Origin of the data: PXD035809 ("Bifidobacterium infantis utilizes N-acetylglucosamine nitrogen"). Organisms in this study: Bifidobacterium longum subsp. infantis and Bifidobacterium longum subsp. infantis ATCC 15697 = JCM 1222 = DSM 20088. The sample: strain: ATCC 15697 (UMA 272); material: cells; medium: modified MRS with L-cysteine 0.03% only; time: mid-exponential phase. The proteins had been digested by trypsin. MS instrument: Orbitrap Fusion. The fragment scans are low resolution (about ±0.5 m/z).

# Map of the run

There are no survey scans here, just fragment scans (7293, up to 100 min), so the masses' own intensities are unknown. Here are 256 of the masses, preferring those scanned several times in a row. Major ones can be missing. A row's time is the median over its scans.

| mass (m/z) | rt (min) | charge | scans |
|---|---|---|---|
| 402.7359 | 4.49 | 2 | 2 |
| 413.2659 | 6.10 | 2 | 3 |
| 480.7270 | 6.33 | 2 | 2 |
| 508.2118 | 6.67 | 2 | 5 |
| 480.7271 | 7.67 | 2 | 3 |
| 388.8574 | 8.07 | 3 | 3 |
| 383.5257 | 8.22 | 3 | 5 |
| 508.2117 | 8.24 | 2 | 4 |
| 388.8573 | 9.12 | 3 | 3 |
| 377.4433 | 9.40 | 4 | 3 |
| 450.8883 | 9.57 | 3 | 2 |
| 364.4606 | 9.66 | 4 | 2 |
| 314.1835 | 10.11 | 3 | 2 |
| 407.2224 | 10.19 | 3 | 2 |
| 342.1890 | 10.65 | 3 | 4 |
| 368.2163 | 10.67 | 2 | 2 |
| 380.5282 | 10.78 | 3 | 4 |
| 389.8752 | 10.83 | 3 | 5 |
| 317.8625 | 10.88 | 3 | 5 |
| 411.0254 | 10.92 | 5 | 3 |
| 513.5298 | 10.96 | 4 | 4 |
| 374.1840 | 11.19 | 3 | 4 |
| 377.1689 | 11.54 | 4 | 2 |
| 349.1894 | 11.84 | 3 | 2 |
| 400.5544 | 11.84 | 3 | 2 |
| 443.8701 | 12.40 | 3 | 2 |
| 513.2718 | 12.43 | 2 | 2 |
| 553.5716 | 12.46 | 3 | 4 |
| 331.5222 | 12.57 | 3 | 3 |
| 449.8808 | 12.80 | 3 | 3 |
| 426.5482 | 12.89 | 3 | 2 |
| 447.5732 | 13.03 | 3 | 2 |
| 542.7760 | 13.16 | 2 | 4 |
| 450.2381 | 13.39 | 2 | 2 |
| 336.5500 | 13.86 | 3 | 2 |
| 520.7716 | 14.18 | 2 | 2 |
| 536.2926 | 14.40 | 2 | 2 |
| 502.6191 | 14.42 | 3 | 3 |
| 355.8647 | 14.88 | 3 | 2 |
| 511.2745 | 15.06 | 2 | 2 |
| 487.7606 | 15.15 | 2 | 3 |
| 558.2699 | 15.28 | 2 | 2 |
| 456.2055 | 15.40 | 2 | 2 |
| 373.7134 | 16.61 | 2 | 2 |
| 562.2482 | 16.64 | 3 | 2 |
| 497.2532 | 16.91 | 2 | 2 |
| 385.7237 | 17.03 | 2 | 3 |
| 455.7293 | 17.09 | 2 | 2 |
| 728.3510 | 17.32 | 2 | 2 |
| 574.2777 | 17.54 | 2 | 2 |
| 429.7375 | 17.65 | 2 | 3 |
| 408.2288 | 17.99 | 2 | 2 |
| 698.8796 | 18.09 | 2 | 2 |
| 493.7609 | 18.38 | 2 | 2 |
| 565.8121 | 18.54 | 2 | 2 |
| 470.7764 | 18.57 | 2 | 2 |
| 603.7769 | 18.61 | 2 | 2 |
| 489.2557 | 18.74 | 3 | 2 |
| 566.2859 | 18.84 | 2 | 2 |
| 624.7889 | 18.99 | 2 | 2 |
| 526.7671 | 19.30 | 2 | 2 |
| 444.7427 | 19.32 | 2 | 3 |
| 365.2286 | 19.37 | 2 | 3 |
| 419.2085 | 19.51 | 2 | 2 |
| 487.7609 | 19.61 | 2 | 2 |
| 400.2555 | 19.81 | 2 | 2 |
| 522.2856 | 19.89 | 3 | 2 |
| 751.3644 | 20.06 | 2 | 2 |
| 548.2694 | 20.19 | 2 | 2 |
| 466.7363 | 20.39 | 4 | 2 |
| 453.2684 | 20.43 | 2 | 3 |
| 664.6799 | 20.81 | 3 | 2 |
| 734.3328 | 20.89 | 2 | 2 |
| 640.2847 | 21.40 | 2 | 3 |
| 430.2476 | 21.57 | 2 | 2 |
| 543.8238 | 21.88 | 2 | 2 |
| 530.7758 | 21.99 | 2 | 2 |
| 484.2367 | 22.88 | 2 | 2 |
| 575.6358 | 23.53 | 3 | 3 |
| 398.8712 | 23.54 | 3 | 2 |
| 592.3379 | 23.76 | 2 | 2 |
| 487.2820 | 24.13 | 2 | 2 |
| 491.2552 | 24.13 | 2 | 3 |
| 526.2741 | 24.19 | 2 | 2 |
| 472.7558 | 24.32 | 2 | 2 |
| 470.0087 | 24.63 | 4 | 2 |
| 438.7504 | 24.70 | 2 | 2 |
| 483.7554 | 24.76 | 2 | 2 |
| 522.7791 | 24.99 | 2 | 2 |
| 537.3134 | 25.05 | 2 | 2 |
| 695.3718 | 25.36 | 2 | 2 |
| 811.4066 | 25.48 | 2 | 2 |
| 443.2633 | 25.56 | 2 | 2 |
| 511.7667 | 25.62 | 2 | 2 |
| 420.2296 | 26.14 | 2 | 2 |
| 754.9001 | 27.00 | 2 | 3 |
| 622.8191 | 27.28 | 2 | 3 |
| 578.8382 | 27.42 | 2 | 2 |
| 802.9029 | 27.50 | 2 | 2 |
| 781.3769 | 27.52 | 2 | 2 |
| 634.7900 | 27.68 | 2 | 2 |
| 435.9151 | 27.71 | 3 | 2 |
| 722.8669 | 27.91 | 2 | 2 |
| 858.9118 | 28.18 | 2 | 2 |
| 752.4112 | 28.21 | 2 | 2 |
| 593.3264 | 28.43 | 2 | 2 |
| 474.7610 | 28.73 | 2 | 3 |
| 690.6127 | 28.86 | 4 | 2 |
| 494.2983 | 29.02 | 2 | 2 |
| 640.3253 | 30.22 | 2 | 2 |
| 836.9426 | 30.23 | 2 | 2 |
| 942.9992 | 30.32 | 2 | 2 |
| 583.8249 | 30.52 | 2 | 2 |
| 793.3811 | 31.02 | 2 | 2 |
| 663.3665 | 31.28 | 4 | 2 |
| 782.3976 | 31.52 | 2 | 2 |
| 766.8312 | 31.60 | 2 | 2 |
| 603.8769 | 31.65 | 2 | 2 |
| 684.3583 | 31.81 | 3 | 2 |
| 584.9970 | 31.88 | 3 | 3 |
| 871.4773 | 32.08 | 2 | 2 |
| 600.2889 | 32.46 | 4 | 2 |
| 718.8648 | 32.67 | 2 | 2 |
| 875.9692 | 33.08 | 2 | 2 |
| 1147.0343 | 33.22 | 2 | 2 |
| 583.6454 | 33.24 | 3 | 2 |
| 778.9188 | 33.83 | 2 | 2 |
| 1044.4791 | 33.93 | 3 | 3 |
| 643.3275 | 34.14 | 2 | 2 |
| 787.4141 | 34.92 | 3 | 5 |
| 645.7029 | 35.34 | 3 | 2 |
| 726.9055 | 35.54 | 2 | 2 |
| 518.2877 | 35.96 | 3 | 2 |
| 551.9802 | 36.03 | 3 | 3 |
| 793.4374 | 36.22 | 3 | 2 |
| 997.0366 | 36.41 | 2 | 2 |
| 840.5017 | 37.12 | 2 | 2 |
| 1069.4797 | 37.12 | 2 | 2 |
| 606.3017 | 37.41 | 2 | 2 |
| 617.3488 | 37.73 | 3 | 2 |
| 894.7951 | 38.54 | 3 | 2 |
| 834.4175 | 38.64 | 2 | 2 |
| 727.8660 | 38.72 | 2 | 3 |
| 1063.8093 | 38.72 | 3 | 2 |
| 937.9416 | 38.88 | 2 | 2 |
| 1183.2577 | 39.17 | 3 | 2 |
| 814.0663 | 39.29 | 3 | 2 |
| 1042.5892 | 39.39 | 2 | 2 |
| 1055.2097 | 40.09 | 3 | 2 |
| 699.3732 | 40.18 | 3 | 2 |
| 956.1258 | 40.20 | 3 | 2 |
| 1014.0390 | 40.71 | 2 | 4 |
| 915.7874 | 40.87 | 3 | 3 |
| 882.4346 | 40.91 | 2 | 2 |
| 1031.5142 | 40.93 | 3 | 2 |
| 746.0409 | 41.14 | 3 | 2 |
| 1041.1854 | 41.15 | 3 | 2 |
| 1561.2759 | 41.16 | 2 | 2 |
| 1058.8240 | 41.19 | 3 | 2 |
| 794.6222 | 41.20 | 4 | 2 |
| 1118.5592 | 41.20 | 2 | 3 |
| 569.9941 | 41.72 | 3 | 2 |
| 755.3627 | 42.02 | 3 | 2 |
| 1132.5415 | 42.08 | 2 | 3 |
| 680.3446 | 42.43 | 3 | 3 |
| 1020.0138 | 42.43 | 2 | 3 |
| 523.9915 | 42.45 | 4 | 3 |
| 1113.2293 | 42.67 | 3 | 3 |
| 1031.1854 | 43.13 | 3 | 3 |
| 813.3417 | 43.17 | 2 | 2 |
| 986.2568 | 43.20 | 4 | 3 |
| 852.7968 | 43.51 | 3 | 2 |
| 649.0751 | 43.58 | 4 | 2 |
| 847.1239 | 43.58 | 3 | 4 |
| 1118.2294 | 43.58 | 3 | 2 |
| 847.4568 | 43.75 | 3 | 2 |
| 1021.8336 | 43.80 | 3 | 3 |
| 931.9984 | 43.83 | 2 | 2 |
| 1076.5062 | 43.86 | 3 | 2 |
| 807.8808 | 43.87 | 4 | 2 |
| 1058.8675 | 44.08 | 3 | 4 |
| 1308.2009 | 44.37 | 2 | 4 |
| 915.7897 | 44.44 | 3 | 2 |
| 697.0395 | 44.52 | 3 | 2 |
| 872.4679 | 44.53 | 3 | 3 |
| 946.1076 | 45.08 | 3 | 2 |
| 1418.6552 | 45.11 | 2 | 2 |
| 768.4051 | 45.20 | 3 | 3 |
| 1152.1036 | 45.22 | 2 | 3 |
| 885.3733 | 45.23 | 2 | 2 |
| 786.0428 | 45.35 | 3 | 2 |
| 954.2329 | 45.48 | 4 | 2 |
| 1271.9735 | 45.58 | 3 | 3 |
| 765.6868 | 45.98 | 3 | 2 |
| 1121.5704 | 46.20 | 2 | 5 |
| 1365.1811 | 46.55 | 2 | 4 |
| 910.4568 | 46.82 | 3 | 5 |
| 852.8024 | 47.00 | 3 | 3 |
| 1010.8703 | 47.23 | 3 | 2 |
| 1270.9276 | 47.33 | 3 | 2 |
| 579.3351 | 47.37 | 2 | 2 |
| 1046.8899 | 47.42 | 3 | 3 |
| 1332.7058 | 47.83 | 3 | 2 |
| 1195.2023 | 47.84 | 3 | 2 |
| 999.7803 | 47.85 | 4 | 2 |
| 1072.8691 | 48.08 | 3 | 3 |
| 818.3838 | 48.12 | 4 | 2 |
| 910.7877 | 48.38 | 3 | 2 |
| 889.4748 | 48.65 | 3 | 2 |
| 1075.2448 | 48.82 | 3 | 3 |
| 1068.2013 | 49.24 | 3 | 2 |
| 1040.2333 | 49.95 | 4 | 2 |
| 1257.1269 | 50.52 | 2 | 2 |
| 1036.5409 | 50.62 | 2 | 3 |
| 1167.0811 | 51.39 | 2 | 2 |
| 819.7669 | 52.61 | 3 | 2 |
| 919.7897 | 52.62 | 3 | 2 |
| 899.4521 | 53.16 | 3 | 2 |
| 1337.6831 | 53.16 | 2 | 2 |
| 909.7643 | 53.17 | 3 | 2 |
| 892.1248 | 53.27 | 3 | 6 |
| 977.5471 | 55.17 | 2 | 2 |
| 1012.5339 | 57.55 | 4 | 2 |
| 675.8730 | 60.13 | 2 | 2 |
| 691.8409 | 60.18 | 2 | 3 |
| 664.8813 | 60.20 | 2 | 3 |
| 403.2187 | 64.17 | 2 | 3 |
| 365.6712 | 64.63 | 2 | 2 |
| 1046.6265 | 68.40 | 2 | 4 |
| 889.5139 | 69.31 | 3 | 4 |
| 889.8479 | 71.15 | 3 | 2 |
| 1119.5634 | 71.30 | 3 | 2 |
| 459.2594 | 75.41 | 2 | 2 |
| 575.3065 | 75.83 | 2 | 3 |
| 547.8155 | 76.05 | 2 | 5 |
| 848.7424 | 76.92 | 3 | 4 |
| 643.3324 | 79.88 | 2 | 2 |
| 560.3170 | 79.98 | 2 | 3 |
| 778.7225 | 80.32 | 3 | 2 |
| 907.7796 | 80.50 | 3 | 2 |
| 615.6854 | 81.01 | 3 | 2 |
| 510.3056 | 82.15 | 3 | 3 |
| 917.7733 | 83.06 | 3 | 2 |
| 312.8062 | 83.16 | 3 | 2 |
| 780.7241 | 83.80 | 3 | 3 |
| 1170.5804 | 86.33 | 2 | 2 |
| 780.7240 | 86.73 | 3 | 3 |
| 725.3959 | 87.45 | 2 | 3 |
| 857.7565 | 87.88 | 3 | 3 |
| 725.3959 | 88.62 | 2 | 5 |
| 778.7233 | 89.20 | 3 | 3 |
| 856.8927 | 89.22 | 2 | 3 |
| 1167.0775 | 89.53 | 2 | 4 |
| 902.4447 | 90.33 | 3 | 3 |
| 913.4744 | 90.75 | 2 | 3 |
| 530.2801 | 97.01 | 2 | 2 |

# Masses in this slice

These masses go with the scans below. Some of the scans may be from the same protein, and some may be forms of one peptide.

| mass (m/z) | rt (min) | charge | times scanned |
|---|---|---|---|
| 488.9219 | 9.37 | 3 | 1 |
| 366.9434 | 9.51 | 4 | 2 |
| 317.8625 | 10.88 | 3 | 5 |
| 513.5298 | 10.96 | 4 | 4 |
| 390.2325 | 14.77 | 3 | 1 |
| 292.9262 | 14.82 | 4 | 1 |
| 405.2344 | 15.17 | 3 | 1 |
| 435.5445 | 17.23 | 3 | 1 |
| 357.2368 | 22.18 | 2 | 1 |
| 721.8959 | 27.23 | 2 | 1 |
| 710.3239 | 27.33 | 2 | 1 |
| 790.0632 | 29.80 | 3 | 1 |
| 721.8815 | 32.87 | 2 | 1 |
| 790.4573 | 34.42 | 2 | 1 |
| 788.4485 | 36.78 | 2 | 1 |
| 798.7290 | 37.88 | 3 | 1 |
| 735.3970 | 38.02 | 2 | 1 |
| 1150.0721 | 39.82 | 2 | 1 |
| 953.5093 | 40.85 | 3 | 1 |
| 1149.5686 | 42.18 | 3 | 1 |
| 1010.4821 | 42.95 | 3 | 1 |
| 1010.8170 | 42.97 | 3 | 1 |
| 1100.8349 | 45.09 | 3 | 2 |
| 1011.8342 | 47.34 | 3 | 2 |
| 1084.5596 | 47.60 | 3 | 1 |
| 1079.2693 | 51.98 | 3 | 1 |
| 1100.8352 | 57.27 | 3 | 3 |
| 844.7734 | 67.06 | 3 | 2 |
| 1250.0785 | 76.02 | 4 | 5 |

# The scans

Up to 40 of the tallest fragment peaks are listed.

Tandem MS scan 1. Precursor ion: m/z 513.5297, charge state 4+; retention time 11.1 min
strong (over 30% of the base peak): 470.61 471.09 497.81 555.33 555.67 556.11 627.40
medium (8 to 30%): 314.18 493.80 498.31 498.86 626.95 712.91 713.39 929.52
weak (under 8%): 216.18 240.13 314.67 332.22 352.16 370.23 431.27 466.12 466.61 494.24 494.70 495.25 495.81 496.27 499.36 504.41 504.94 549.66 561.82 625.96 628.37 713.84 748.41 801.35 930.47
Hits:
  GDSKPASSAQKPAAKPVQQR, probability 0.90
From: Translation initiation factor IF-2 (infB, B7GNA3)
Fragment ions: y13(3+) 470.61 | y16(3+) 555.33 | y9(2+) 497.81 | y5 627.40 | y5(2+) 314.18 | b15(2+) 712.91 | b10 929.52 | y5+i 628.37 | y3 431.27 | y3(2+) 216.18 | y14(2+) 748.41 | y11(2+) 625.96 | b10+i 930.47 | b4-H2O 370.23 | b9 801.35 | y10(2+) 561.82

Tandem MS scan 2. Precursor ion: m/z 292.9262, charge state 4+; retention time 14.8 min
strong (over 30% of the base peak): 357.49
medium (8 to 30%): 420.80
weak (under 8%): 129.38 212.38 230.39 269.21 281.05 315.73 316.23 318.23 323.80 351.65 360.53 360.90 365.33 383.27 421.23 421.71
Hits:
  VTKPLAGHFAK, probability 0.99
From: Large ribosomal subunit protein uL3 (rplC, B7GNE0)
Fragment ions: y10(3+) 357.49 | y8(2+) 420.80 | y9(3+) 323.80

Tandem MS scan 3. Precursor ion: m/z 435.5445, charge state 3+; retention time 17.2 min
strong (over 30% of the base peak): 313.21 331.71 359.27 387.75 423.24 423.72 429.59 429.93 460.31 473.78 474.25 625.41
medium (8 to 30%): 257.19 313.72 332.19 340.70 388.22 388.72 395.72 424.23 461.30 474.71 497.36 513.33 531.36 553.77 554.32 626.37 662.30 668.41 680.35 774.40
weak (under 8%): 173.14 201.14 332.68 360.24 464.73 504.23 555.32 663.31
Hits:
  RPGSVGAC[+45.9877]ATPSR, probability 0.90
From: Large ribosomal subunit protein uL3 (rplC, B7GNE0)
Fragment ions: precursor-H2O(3+) 429.59 | b10(2+) 473.78 | b9(2+) 423.24 | y4 460.31 | y3 359.27 | b7(2+) 313.21 | b7 625.41 | b8(2+) 387.75 | y5 531.36 | y5-H2O or b11-H2O(2+) 513.33 | y6-H2O 662.30 | b6 554.32 | b7+i 626.37 | y6 680.35 | y4+i 461.30 | y6(2+) 340.70 | b8 774.40 | b5 497.36 | y8-H2O(2+) 395.72 | y3+i 360.24 | b6+i 555.32 | b10-H2O(2+) 464.73

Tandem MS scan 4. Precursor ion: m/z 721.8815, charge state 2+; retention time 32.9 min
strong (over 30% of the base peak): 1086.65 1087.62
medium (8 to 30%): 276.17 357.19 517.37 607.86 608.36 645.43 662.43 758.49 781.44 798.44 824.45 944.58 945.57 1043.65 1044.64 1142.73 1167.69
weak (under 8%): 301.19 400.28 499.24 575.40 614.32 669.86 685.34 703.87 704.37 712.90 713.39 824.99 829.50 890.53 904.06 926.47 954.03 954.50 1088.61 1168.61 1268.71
Hits:
  NGEVVDALQQLTR, probability 0.99
From: Single-stranded nucleic acid binding R3H domain protein (Blon_2495, B7GPF4)
Fragment ions: y9 1043.65 | y8 944.58 | y4 517.37 | y9+i 1044.64 | b11 1167.69 | y5 645.43 | y8+i 945.57 | b8 798.44 | y6 758.49 | b8-NH3 781.44 | y2 276.17 | y10 1142.73 | b12 1268.71 | y7 829.50 | b9 926.47 | b5 499.24 | precursor-H2O(2+) 712.90 | b7 685.34 | b11+i 1168.61 | b4 400.28 | b3 301.19 | b6 614.32

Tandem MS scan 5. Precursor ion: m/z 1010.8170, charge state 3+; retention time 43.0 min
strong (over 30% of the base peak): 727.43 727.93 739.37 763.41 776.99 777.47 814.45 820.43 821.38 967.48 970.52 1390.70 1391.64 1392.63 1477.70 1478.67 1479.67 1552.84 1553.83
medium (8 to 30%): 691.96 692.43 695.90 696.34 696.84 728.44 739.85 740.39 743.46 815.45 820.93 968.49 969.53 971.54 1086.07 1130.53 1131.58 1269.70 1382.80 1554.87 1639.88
Hits:
  ALAAESEAAGVDALLAVSPYYFGPSPDC[+45.9877]AK at M+1, probability 0.90
From: Dihydrodipicolinate synthetase (Blon_2338, B7GNP0)
Fragment ions: y8 820.43 | y12 1390.70 | y12+i 1391.64 | y13 1477.70 | y13+i 1478.67 | b17 1552.84 | b16(2+) 727.43 | y9 967.48 | b17(2+) 776.99 | b17+i 1553.83 | y7 763.41 | b11 970.52 | b9 814.45 | y13(2+) 739.37 | b15(2+) 691.96 | y9+i 968.49 | y10 1130.53 | b14 1269.70 | b11+i 971.54 | y10+i 1131.58 | b15 1382.80 | b18 1639.88 | b9+i 815.45 | y12(2+) 695.90 | b8 743.46

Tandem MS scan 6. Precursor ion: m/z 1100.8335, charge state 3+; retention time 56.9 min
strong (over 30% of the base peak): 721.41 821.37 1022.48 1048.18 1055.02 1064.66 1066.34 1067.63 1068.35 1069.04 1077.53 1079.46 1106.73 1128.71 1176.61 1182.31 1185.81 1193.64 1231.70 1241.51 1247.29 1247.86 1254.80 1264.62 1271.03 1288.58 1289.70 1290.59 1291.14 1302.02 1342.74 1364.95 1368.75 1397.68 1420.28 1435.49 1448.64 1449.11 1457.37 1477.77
Hits:
  TDDVDQFEAGQELAADLFEEGAEVDVTGTTK, probability 0.60
From: Large ribosomal subunit protein uL3 (rplC, B7GNE0), if the peptide is right
Fragment ions: y7 721.41 | y20(2+) or b19(2+) 1048.18 | b24(2+) 1290.59 | y11 1077.53 | b26(2+) 1397.68 | b23(2+) 1241.51 | b7 821.37 | b13 1448.64

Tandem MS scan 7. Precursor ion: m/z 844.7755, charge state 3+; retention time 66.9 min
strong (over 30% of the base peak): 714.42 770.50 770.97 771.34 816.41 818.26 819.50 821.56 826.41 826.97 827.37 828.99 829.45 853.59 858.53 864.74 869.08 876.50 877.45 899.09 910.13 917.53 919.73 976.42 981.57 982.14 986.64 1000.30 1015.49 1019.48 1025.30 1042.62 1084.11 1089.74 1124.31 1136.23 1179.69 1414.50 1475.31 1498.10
Hits: none found

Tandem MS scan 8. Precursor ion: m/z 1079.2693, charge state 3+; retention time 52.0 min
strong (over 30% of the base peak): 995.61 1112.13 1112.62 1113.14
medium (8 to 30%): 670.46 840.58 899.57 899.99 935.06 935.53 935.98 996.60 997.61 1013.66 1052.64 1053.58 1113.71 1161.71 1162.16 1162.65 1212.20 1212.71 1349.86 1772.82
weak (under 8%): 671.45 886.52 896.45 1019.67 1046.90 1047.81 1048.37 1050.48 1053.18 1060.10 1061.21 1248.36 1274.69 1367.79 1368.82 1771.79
Hits:
  DLLSSLLATVGPTVAPVGSFNNEIGLPLTALR, probability 0.60
From: UDP-N-acetylmuramoyl-tripeptide--D-alanyl-D-alanine ligase (murF, B7GQ74), if the peptide is right
Fragment ions: y22(2+) 1112.13 | b10-H2O 995.61 | b10-H2O+i 996.60 | y6 670.46 | y18(2+) 935.06 | b11-H2O 1052.64 | y8 840.58 | y17(2+) 899.99 | b10 1013.66 | y24(2+) 1212.20 | y23(2+) 1161.71 | b14-H2O 1349.86 | y6+i 671.45 | b26-H2O(2+) 1274.69 | a9 886.52 | b14 1367.79 | b9-H2O 896.45

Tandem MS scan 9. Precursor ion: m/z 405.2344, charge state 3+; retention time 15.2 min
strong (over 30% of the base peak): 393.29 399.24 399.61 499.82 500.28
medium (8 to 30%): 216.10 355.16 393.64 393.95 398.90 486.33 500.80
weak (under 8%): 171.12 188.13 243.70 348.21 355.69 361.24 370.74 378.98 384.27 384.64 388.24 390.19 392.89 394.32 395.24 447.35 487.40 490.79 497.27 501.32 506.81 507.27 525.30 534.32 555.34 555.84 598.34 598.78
Hits:
  KLSPEENRLK, probability 0.30
From: Helix-turn-helix domain-containing protein (GUA24_11180, A0A6B1XBX2), if the peptide is right
Fragment ions: b5 555.34

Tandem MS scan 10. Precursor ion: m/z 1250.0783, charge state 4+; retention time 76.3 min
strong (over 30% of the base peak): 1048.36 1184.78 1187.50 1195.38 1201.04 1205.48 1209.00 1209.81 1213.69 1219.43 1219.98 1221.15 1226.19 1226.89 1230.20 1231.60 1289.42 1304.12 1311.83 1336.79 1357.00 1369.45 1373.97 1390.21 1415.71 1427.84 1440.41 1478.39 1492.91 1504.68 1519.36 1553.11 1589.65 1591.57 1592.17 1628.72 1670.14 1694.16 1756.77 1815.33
Hits: unassigned

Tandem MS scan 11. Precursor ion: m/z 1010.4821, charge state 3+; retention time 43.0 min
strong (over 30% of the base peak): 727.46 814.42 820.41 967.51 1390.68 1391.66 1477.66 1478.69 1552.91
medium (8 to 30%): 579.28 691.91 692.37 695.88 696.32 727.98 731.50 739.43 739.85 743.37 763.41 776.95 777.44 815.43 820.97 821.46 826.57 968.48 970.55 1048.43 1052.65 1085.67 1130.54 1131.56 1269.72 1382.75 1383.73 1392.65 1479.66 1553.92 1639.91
Hits:
  ALAAESEAAGVDALLAVSPYYFGPSPDC[+45.9877]AK, probability 0.90
From: Dihydrodipicolinate synthetase (Blon_2338, B7GNP0)
Fragment ions: y12 1390.68 | y8 820.41 | y12+i 1391.66 | y13 1477.66 | y13+i 1478.69 | b17 1552.91 | b16(2+) 727.46 | y9 967.51 | b9 814.42 | b17(2+) 776.95 | y9+i 968.48 | y7 763.41 | b11 970.55 | y13(2+) 739.43 | b15(2+) 691.91 | b17+i 1553.92 | b14 1269.72 | y10 1130.54 | b12 1085.67 | y12(2+) 695.88 | b18 1639.91 | y10+i 1131.56 | b15 1382.75 | b15+i 1383.73 | y5 579.28 | b8 743.37 | b9+i 815.43

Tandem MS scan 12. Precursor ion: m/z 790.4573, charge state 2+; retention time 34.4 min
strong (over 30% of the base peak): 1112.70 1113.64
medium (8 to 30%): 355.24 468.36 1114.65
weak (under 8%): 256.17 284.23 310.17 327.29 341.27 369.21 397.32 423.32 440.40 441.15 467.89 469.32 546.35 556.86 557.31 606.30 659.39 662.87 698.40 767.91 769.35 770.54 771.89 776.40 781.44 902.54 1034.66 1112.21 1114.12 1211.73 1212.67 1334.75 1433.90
Hits:
  IAALVPLDQLNDAVK, probability 0.99
From: aspartate kinase (Blon_0165, B7GT71)
Fragment ions: y10 1112.70 | y10+i 1113.64 | b5 468.36 | y11 1211.73 | a5 440.40 | y11+i 1212.67 | b4 369.21 | b5+i 469.32 | b3 256.17 | y10(2+) 556.86 | y6 659.39 | b10 1034.66 | y5 546.35 | b13 1334.75

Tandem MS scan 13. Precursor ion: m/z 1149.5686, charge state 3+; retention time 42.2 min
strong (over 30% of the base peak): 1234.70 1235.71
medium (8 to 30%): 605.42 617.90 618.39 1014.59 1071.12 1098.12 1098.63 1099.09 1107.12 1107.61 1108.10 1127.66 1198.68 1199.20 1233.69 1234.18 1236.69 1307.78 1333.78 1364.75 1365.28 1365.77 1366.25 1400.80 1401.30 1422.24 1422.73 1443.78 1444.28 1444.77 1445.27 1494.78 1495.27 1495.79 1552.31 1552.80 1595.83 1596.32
Hits:
  GTVSDTSADFAAALLDEAHVAAVPGEAFGAPGYLR, probability 0.60
From: Aminotransferase (Blon_2297, B7GNJ9), if the peptide is right
Fragment ions: y12 1234.70 | y12+i 1235.71 | b23(2+) 1107.12 | b23-H2O(2+) 1098.12 | y5 605.42 | y29(2+) 1443.78 | y12(2+) 617.90 | y27(2+) 1364.75 | y13 1333.78 | y25(2+) 1233.69

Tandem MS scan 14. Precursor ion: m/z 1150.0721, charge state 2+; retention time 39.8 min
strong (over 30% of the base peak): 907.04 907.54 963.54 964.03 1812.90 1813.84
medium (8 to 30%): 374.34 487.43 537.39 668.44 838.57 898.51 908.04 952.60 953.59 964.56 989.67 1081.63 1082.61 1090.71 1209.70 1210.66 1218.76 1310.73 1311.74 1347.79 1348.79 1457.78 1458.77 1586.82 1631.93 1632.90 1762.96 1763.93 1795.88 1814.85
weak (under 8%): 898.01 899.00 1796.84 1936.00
Hits:
  FIILPEEFTQENGLMTASMK, probability 0.99
From: Acyl-CoA synthetase (Blon_1580, B7GS79)
Fragment ions: y16 1812.90 | y16+i 1813.84 | y16(2+) 907.04 | y17(2+) 963.54 | y12 1310.73 | y10 1081.63 | y9 952.60 | y13 1457.78 | y11 1209.70 | y6 668.44 | y12+i 1311.74 | y8 838.57 | y13+i 1458.77 | b11 1347.79 | y5 537.39 | y16-NH3 1795.88 | b3 374.34 | y10+i 1082.61 | b10 1218.76 | y14 1586.82 | b14 1631.93 | b14+i 1632.90 | b8 989.67 | y9+i 953.59 | y11+i 1210.66 | b11+i 1348.79 | b9 1090.71 | b15+i 1763.93 | b4 487.43 | b15 1762.96 | y16-H2O(2+) 898.01 | y16-NH3+i 1796.84

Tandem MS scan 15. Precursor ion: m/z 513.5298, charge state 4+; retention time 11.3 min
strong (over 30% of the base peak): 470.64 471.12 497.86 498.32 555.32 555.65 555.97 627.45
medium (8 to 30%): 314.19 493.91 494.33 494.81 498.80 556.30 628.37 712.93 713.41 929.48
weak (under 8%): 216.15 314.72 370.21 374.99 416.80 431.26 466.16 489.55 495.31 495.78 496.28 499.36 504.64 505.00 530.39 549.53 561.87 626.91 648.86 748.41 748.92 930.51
The same precursor as scan 1 and at about the same time. The peaks in common include scan 1's y3(2+), y5, y5(2+), y9(2+), y10(2+), y13(3+), y14(2+) and y16(3+).
Hits:
  GDSKPASSAQKPAAKPVQQR, probability 0.99
From: Translation initiation factor IF-2 (infB, B7GNA3)
Fragment ions: y13(3+) 470.64 | y16(3+) 555.32 | y9(2+) 497.86 | y5 627.45 | y5(2+) 314.19 | y5+i 628.37 | b15(2+) 712.93 | b10 929.48 | y3(2+) 216.15 | y3 431.26 | y14(2+) 748.41 | b10+i 930.51 | y4 530.39 | b4-H2O 370.21 | b14(2+) 648.86 | y10(2+) 561.87

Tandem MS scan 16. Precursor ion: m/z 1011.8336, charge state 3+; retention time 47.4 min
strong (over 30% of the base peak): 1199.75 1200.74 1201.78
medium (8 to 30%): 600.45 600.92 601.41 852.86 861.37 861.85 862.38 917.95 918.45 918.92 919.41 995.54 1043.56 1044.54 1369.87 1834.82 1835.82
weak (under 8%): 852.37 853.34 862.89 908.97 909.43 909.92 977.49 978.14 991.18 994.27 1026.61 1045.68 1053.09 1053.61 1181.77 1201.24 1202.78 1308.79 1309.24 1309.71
Hits:
  DADANAQGSTTMADLMAGLPPLLLGTYTPK, probability 0.60
From: Transcriptional regulator MraZ (mraZ, B7GQ69), if the peptide is right
Fragment ions: y11 1199.75 | y11+i 1200.74 | b18(2+) 861.85 | b19(2+) 917.95 | y11(2+) 600.45 | y20-NH3(2+) or y20-H2O(2+) 1043.56 | b19 1834.82 | b19+i 1835.82 | y13 1369.87 | b18-H2O(2+) 852.37 | y11-H2O 1181.77 | b19-H2O(2+) 908.97

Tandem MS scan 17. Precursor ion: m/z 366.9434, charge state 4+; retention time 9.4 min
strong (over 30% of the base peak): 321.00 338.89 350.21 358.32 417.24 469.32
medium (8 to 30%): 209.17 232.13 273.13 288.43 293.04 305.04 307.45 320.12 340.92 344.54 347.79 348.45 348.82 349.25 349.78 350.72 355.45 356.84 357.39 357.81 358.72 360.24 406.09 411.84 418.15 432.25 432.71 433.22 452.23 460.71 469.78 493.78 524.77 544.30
Hits:
  GGRPGRPGQGQGQGR, probability 0.99
From: Translation initiation factor IF-2 (infB, B7GNA3)
Fragment ions: b4-H2O or b11(3+) 350.21 | y4 417.24 | b9(2+) 432.25 | b11(2+) 524.77 | y2 232.13 | y3 360.24 | y4+i 418.15 | b10(2+) 460.71

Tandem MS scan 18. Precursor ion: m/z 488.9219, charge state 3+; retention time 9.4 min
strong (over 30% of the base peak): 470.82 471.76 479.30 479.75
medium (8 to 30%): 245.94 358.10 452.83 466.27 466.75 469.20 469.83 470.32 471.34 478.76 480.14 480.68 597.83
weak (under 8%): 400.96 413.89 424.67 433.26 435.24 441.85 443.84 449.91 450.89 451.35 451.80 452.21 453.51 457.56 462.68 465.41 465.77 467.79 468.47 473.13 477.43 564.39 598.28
Hits:
  GGRPGRPGQGQGQGR, probability 0.60
From: Translation initiation factor IF-2 (infB, B7GNA3), if the peptide is right
Fragment ions: y12(2+) 597.83 | b8(3+) 245.94

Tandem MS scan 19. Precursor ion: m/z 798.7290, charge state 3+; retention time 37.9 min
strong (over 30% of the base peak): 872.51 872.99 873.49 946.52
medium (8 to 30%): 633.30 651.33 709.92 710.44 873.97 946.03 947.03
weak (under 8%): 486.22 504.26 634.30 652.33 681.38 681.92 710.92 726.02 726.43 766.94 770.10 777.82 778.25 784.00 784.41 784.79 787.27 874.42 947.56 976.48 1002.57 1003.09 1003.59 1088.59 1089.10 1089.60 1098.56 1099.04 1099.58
Hits:
  SMGDLFPDLGPEAPVISGIAHDR, probability 0.90
From: aspartate kinase (Blon_0165, B7GT71)
Fragment ions: y17(2+) 872.51 | y18(2+) 946.03 | b6 651.33 | y14(2+) 709.92 | b6-H2O or y12(2+) 633.30 | y21(2+) 1088.59 | b5 504.26 | b6+i 652.33 | b9 976.48 | b5-H2O 486.22 | y13(2+) 681.38 | y19(2+) 1002.57

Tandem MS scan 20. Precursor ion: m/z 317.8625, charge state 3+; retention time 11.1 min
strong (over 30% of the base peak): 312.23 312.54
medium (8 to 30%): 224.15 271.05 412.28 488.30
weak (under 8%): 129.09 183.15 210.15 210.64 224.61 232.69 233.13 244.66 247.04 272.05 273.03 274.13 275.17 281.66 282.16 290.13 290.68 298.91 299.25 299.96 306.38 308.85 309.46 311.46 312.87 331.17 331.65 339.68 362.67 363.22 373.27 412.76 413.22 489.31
Hits:
  KVVHDVVR, probability 0.99
From: Single-stranded nucleic acid binding R3H domain protein (Blon_2495, B7GPF4)
Fragment ions: precursor-H2O(3+) 312.23 | y7(2+) 412.28 | y4 488.30 | b4-NH3(2+) or b4-H2O(2+) 224.15 | y2 274.13 | y6(2+) 362.67 | y3 373.27 | b4(2+) 232.69 | b5(2+) 290.13 | b2-H2O 210.15 | y4+i 489.31

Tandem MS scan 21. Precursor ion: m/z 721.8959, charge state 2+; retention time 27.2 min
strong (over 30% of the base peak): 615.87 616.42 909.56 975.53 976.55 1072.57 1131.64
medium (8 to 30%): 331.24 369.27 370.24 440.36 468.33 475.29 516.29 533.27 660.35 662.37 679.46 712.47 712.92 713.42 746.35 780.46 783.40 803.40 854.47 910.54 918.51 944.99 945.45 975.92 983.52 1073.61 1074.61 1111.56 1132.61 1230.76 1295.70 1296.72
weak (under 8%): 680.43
Hits:
  VLVGVGDTNLDNVK, probability 0.99
From: Dihydrodipicolinate synthetase (Blon_2338, B7GNP0)
Fragment ions: y9 975.53 | y12(2+) 615.87 | y11 1131.64 | precursor-H2O(2+) 712.92 | b5 468.33 | b4 369.27 | y10 1074.61 | y11+i 1132.61 | y8 918.51 | y12 1230.76 | a5 440.36 | y7 803.40 | y4 475.29

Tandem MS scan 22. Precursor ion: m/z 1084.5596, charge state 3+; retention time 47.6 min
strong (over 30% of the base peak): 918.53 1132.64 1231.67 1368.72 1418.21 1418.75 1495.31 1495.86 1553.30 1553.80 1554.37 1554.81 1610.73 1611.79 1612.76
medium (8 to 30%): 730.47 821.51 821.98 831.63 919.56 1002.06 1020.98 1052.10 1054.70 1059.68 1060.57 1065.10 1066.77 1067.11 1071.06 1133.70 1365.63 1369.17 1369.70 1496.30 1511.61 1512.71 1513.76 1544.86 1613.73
Hits:
  LGMSQVWDENGFFVPVTLVDVSTNVVTAVK, probability 0.90
From: Large ribosomal subunit protein uL3 (rplC, B7GNE0)
Fragment ions: b14+i 1611.79 | b14 1610.73 | b29(2+) 1553.30 | y9 918.53 | y11 1132.64 | y12 1231.67 | y9+i 919.56 | y7 730.47 | b13 1511.61 | y11+i 1133.70 | y15 1544.86 | b18-H2O(2+) 1002.06 | y8 831.63 | y16(2+) 821.51

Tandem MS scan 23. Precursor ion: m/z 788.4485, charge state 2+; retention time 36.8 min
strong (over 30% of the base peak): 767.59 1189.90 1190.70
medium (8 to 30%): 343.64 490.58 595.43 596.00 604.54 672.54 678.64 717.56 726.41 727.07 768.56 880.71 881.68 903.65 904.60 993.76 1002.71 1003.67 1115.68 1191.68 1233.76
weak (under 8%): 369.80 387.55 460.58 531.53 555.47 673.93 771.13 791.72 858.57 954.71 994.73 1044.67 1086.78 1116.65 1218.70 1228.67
Hits:
  ATTLPVILYNFPAR, probability 0.99
From: Dihydrodipicolinate synthetase (Blon_2338, B7GNP0)
Fragment ions: y10 1189.90 | y6 767.59 | y7 880.71 | y8 993.76 | y5 604.54 | y4 490.58 | y10(2+) 595.43 | y6+i 768.56 | y7+i 881.68 | b7-H2O 678.64 | b11 1233.76 | b4 387.55 | y8+i 994.73 | b10 1086.78 | b8-H2O 791.72 | b9-H2O 954.71 | a6 555.47

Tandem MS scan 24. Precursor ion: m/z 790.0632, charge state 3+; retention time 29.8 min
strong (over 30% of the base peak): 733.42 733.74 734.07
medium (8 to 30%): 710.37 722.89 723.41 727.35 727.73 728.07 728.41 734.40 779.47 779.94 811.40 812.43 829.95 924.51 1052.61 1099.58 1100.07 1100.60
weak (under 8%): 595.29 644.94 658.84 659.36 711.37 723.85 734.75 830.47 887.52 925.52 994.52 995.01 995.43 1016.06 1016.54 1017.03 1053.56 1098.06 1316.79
Hits:
  GLPIDTSVHEPAVQLTDEQYR, probability 0.90
From: Dihydrodipicolinate synthetase (Blon_2338, B7GNP0)
Fragment ions: y19(3+) 733.74 | y6 811.40 | y7 924.51 | b14(2+) 722.89 | y5 710.37 | b15(2+) 779.47 | y8 1052.61 | y19(2+) 1099.58 | y6+i 812.43 | b16(2+) 829.95 | b13(2+) 658.84 | y8+i 1053.56 | y7+i 925.52 | b19(2+) 1016.06 | y4 595.29 | b13 1316.79 | y17(2+) 994.52 | y5+i 711.37 | b17(2+) 887.52

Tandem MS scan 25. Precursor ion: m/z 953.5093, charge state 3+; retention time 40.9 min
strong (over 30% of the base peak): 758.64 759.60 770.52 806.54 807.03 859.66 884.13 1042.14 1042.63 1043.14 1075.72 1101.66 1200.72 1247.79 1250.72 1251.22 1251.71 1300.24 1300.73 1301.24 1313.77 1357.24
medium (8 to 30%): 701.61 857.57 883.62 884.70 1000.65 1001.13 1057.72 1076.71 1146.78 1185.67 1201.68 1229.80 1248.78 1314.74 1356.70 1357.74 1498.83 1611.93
Hits:
  LLADNNEPAYVLGQITADTTGTQIVLK, probability 0.90
From: Phosphoribosylformylglycinamidine cyclo-ligase (purM, B7GU81)
Fragment ions: y7 758.64 | y10 1075.72 | y12 1247.79 | b20-H2O(2+) 1042.14 | b24(2+) 1250.72 | b15(2+) 806.54 | b11 1200.72 | b7 770.52 | y7+i 759.60 | b12 1313.77 | y8 859.66 | b25(2+) 1300.24 | b10 1101.66 | b17-H2O(2+) 883.62 | y11 1146.78 | b11+i 1201.68 | y6 701.61 | b19(2+) 1000.65 | y12+i 1248.78 | y10+i 1076.71 | b12+i 1314.74 | y10-H2O 1057.72 | b15 1611.93 | y12-H2O 1229.80 | b14 1498.83 | b26(2+) 1356.70

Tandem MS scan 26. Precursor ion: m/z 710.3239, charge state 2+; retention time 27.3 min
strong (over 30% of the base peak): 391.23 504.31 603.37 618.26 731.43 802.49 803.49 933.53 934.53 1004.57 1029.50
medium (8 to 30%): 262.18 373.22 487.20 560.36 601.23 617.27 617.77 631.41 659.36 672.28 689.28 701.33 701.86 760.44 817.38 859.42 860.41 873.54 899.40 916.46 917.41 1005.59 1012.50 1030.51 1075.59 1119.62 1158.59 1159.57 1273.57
Hits:
  GENDAMAQVLEDK, probability 0.99
From: FeS assembly protein SufD (Blon_1593, B7GS92)
Fragment ions: y7 802.49 | y8 933.53 | b10 1029.50 | y4 504.31 | y9 1004.57 | y3 391.23 | y6 731.43 | b6 618.26 | y7+i 803.49 | y5 603.37 | y8+i 934.53 | y3-H2O 373.22 | b9 916.46 | b11 1158.59 | y11(2+) 617.27 | b5 487.20 | b10+i 1030.51 | y9+i 1005.59 | b7 689.28 | precursor-H2O(2+) 701.33 | b8 817.38 | b10-NH3 1012.50 | y10(2+) 560.36 | b12 1273.57 | b6-NH3 601.23 | b9+i 917.41 | b11+i 1159.57 | y2 262.18 | b9-NH3 899.40 | b7-NH3 672.28 | y10 1119.62

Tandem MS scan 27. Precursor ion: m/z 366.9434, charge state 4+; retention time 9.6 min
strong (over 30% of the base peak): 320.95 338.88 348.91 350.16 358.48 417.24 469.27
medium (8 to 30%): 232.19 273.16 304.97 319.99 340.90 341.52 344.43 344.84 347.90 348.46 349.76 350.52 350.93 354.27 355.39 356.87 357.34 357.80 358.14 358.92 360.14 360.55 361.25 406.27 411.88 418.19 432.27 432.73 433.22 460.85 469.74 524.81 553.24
Same precursor as scan 17 and at about the same time. The peaks in common include scan 17's b9(2+), b10(2+), b11(2+), y2, y3 and y4.
Hits:
  GGRPGRPGQGQGQGR, probability 0.99
From: Translation initiation factor IF-2 (infB, B7GNA3)
Fragment ions: b4-H2O or b11(3+) 350.16 | y4 417.24 | y3 360.14 | y2 232.19 | b11(2+) 524.81 | b9(2+) 432.27 | b10(2+) 460.85 | y4+i 418.19

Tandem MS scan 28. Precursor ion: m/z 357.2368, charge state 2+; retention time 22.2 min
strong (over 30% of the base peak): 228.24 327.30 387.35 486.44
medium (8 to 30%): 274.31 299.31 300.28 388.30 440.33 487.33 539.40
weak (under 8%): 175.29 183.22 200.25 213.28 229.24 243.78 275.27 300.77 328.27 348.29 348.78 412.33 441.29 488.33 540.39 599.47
Hits:
  GGIVLVR, probability 0.99
From: Large ribosomal subunit protein uL3 (rplC, B7GNE0)
Fragment ions: y4 486.44 | y3 387.35 | b4 327.30 | b3 228.24 | y5(2+) 300.28 | b5 440.33 | y2 274.31 | y4+i 487.33 | y3+i 388.30 | a4 299.31 | b6 539.40 | y1 175.29 | a3 200.25 | b5+i 441.29 | precursor-H2O(2+) 348.29 | a5 412.33 | b6+i 540.39

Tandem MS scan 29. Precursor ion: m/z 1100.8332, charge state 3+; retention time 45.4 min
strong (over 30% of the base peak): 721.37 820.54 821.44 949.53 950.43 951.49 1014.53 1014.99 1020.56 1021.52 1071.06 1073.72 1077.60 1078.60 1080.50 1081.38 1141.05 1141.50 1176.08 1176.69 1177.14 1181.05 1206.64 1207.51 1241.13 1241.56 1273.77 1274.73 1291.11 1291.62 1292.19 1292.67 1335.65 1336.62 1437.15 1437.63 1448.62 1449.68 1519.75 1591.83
Hits:
  TDDVDQFEAGQELAADLFEEGAEVDVTGTTK, probability 0.90
From: Large ribosomal subunit protein uL3 (rplC, B7GNE0)
Fragment ions: b8 950.43 | y11 1077.60 | y8 820.54 | b13 or b27(2+) 1448.62 | b9 1021.52 | y7 721.37 | y9 949.53 | y13 or b12 1335.65 | y12 1206.64 | b14 1519.75 | b21(2+) or y22(2+) 1141.05 | y12+i 1207.51 | y10 1020.56 | y23(2+) 1176.08 | b8+i 951.49

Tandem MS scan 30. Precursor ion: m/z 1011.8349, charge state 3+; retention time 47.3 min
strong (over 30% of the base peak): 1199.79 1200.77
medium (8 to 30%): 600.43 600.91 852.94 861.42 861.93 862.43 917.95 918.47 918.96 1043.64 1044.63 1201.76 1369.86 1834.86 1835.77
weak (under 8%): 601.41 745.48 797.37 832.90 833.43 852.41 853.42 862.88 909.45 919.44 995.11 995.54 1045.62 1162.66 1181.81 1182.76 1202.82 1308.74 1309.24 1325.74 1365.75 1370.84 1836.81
Hits:
  DADANAQGSTTMADLMAGLPPLLLGTYTPK, probability 0.60
From: Transcriptional regulator MraZ (mraZ, B7GQ69), if the peptide is right
Fragment ions: y11 1199.79 | y11+i 1200.77 | b18(2+) 861.42 | b19(2+) 917.95 | y11(2+) 600.43 | b19 1834.86 | y13 1369.86 | b19+i 1835.77 | b17(2+) 832.90 | y13+i 1370.84 | b18-H2O(2+) 852.41 | y11-H2O 1181.81 | b16(2+) 797.37

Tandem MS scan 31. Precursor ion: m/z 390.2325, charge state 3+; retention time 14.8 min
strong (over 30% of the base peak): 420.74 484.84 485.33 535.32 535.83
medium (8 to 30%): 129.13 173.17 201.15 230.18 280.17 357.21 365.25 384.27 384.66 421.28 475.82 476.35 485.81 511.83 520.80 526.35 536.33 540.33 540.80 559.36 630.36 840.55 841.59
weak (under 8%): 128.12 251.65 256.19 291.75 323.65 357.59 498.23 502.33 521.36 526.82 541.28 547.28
The same neutral mass as scan 2, at another charge and at about the same time. Shared peaks include that scan's y8(2+), y9(3+) and y10(3+).
Hits:
  VTKPLAGHFAK, probability 0.99
From: Large ribosomal subunit protein uL3 (rplC, B7GNE0)
Fragment ions: y10(2+) 535.32 | y9(2+) 484.84 | y8(2+) 420.74 | y8 840.55 | precursor-H2O(3+) 384.27 | y1-H2O 129.13 | b9(2+) 476.35 | y5 559.36 | b2 201.15 | y3 365.25 | b10(2+) 511.83 | y10(3+) 357.21 | y6 630.36 | a2 173.17 | y8+i 841.59 | y5(2+) 280.17 | y10-H2O(2+) 526.35 | y4(2+) 251.65 | y9(3+) 323.65 | y4 502.33 | b5-H2O 521.36

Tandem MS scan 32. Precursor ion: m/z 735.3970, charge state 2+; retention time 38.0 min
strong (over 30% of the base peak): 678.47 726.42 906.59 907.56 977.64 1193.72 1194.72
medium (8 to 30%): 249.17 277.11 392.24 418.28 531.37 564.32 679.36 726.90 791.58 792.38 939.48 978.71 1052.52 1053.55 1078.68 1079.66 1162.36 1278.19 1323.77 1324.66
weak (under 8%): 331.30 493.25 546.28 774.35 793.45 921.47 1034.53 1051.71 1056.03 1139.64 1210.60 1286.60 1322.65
Hits:
  LYDTADLFISAIK, probability 0.99
From: Dihydrodipicolinate synthetase (Blon_2338, B7GNP0)
Fragment ions: y11 1193.72 | y8 906.59 | y11+i 1194.72 | y6 678.47 | precursor-H2O(2+) 726.42 | y8+i 907.56 | y9 977.64 | y4 418.28 | y10 1078.68 | y5 531.37 | b7 792.38 | b9 1052.52 | y7 791.58 | b5 564.32 | y10+i 1079.66 | b2 277.11 | b8 939.48 | b3 392.24 | a2 249.17 | b12 1323.77 | b9+i 1053.55 | y9+i 978.71 | y3 331.30 | b7-H2O 774.35 | b10 1139.64 | b4 493.25 | b5-H2O 546.28 | b11 1210.60 | b9-H2O 1034.53 | b7+i 793.45 | b8-H2O 921.47

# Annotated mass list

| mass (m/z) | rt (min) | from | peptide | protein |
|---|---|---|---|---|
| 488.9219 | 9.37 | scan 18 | GGRPGRPGQGQGQGR (uncertain) | infB, if the peptide is right |
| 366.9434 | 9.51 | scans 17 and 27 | GGRPGRPGQGQGQGR | infB |
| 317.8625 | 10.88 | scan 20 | KVVHDVVR | Single-stranded nucleic acid binding R3H domain protein (B7GPF4) |
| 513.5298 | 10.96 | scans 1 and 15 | GDSKPASSAQKPAAKPVQQR | infB |
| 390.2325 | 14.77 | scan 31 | VTKPLAGHFAK | rplC |
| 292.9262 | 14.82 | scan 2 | VTKPLAGHFAK | rplC |
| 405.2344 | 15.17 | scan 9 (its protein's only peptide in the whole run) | KLSPEENRLK (only a guess) | Helix-turn-helix domain-containing protein (A0A6B1XBX2), if the peptide is right (rests on one peptide) |
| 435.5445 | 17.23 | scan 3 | RPGSVGAC[+45.9877]ATPSR | rplC |
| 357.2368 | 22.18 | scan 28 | GGIVLVR | rplC |
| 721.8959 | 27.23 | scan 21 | VLVGVGDTNLDNVK | Dihydrodipicolinate synthetase (B7GNP0) |
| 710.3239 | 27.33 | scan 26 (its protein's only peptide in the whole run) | GENDAMAQVLEDK | FeS assembly protein SufD (B7GS92) (rests on one peptide) |
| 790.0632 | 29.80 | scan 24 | GLPIDTSVHEPAVQLTDEQYR | Dihydrodipicolinate synthetase (B7GNP0) |
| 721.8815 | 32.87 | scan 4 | NGEVVDALQQLTR | Single-stranded nucleic acid binding R3H domain protein (B7GPF4) |
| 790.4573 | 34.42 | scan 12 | IAALVPLDQLNDAVK | aspartate kinase (B7GT71) |
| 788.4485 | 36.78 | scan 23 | ATTLPVILYNFPAR | Dihydrodipicolinate synthetase (B7GNP0) |
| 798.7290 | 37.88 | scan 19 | SMGDLFPDLGPEAPVISGIAHDR | aspartate kinase (B7GT71) |
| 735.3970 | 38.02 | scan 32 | LYDTADLFISAIK | Dihydrodipicolinate synthetase (B7GNP0) |
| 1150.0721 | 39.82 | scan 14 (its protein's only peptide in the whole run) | FIILPEEFTQENGLMTASMK | Acyl-CoA synthetase (B7GS79) (rests on one peptide) |
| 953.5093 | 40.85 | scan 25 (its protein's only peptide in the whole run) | LLADNNEPAYVLGQITADTTGTQIVLK | purM (rests on one peptide) |
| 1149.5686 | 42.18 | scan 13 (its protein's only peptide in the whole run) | GTVSDTSADFAAALLDEAHVAAVPGEAFGAPGYLR (uncertain) | Aminotransferase (B7GNJ9), if the peptide is right (rests on one peptide) |
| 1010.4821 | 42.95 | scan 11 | ALAAESEAAGVDALLAVSPYYFGPSPDC[+45.9877]AK | Dihydrodipicolinate synthetase (B7GNP0) |
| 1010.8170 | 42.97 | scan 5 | ALAAESEAAGVDALLAVSPYYFGPSPDC[+45.9877]AK at M+1 | Dihydrodipicolinate synthetase (B7GNP0) |
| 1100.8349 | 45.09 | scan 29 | TDDVDQFEAGQELAADLFEEGAEVDVTGTTK | rplC |
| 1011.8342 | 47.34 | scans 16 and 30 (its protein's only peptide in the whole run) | DADANAQGSTTMADLMAGLPPLLLGTYTPK (uncertain) | mraZ, if the peptide is right (rests on one peptide) |
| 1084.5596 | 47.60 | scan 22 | LGMSQVWDENGFFVPVTLVDVSTNVVTAVK | rplC |
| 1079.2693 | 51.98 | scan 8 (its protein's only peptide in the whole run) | DLLSSLLATVGPTVAPVGSFNNEIGLPLTALR (uncertain) | murF, if the peptide is right (rests on one peptide) |
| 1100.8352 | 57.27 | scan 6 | TDDVDQFEAGQELAADLFEEGAEVDVTGTTK (uncertain) | rplC, if the peptide is right |
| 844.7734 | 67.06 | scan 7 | no label | - |
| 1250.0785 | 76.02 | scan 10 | no label | - |

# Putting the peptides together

- Scans 1, 15, 17 and 27: 2 peptides of Translation initiation factor IF-2 (infB, B7GNA3). These scans cover residues 57-76 and 256-270 of its 986 residues. Scan 18 may belong here too.
- Scans 2, 3, 22, 28, 29 and 31: 5 peptides of Large ribosomal subunit protein uL3 (rplC, B7GNE0). These scans cover residues 12-41, 63-73, 87-117, 145-157 and 201-207 of its 213 residues. Scan 6 may belong here too.
- Scans 4 and 20: 2 peptides of Single-stranded nucleic acid binding R3H domain protein (Blon_2495, B7GPF4). These scans cover residues 64-76 and 133-140 of its 177 residues.
- Scans 5, 11, 21, 23, 24 and 32: 5 peptides of Dihydrodipicolinate synthetase (Blon_2338, B7GNP0). These scans cover residues 78-121, 130-143, 251-263 and 270-290 of its 298 residues.
- Scans 12 and 19: 2 peptides of aspartate kinase (Blon_0165, B7GT71). These scans cover residues 8-30 and 151-165 of its 188 residues.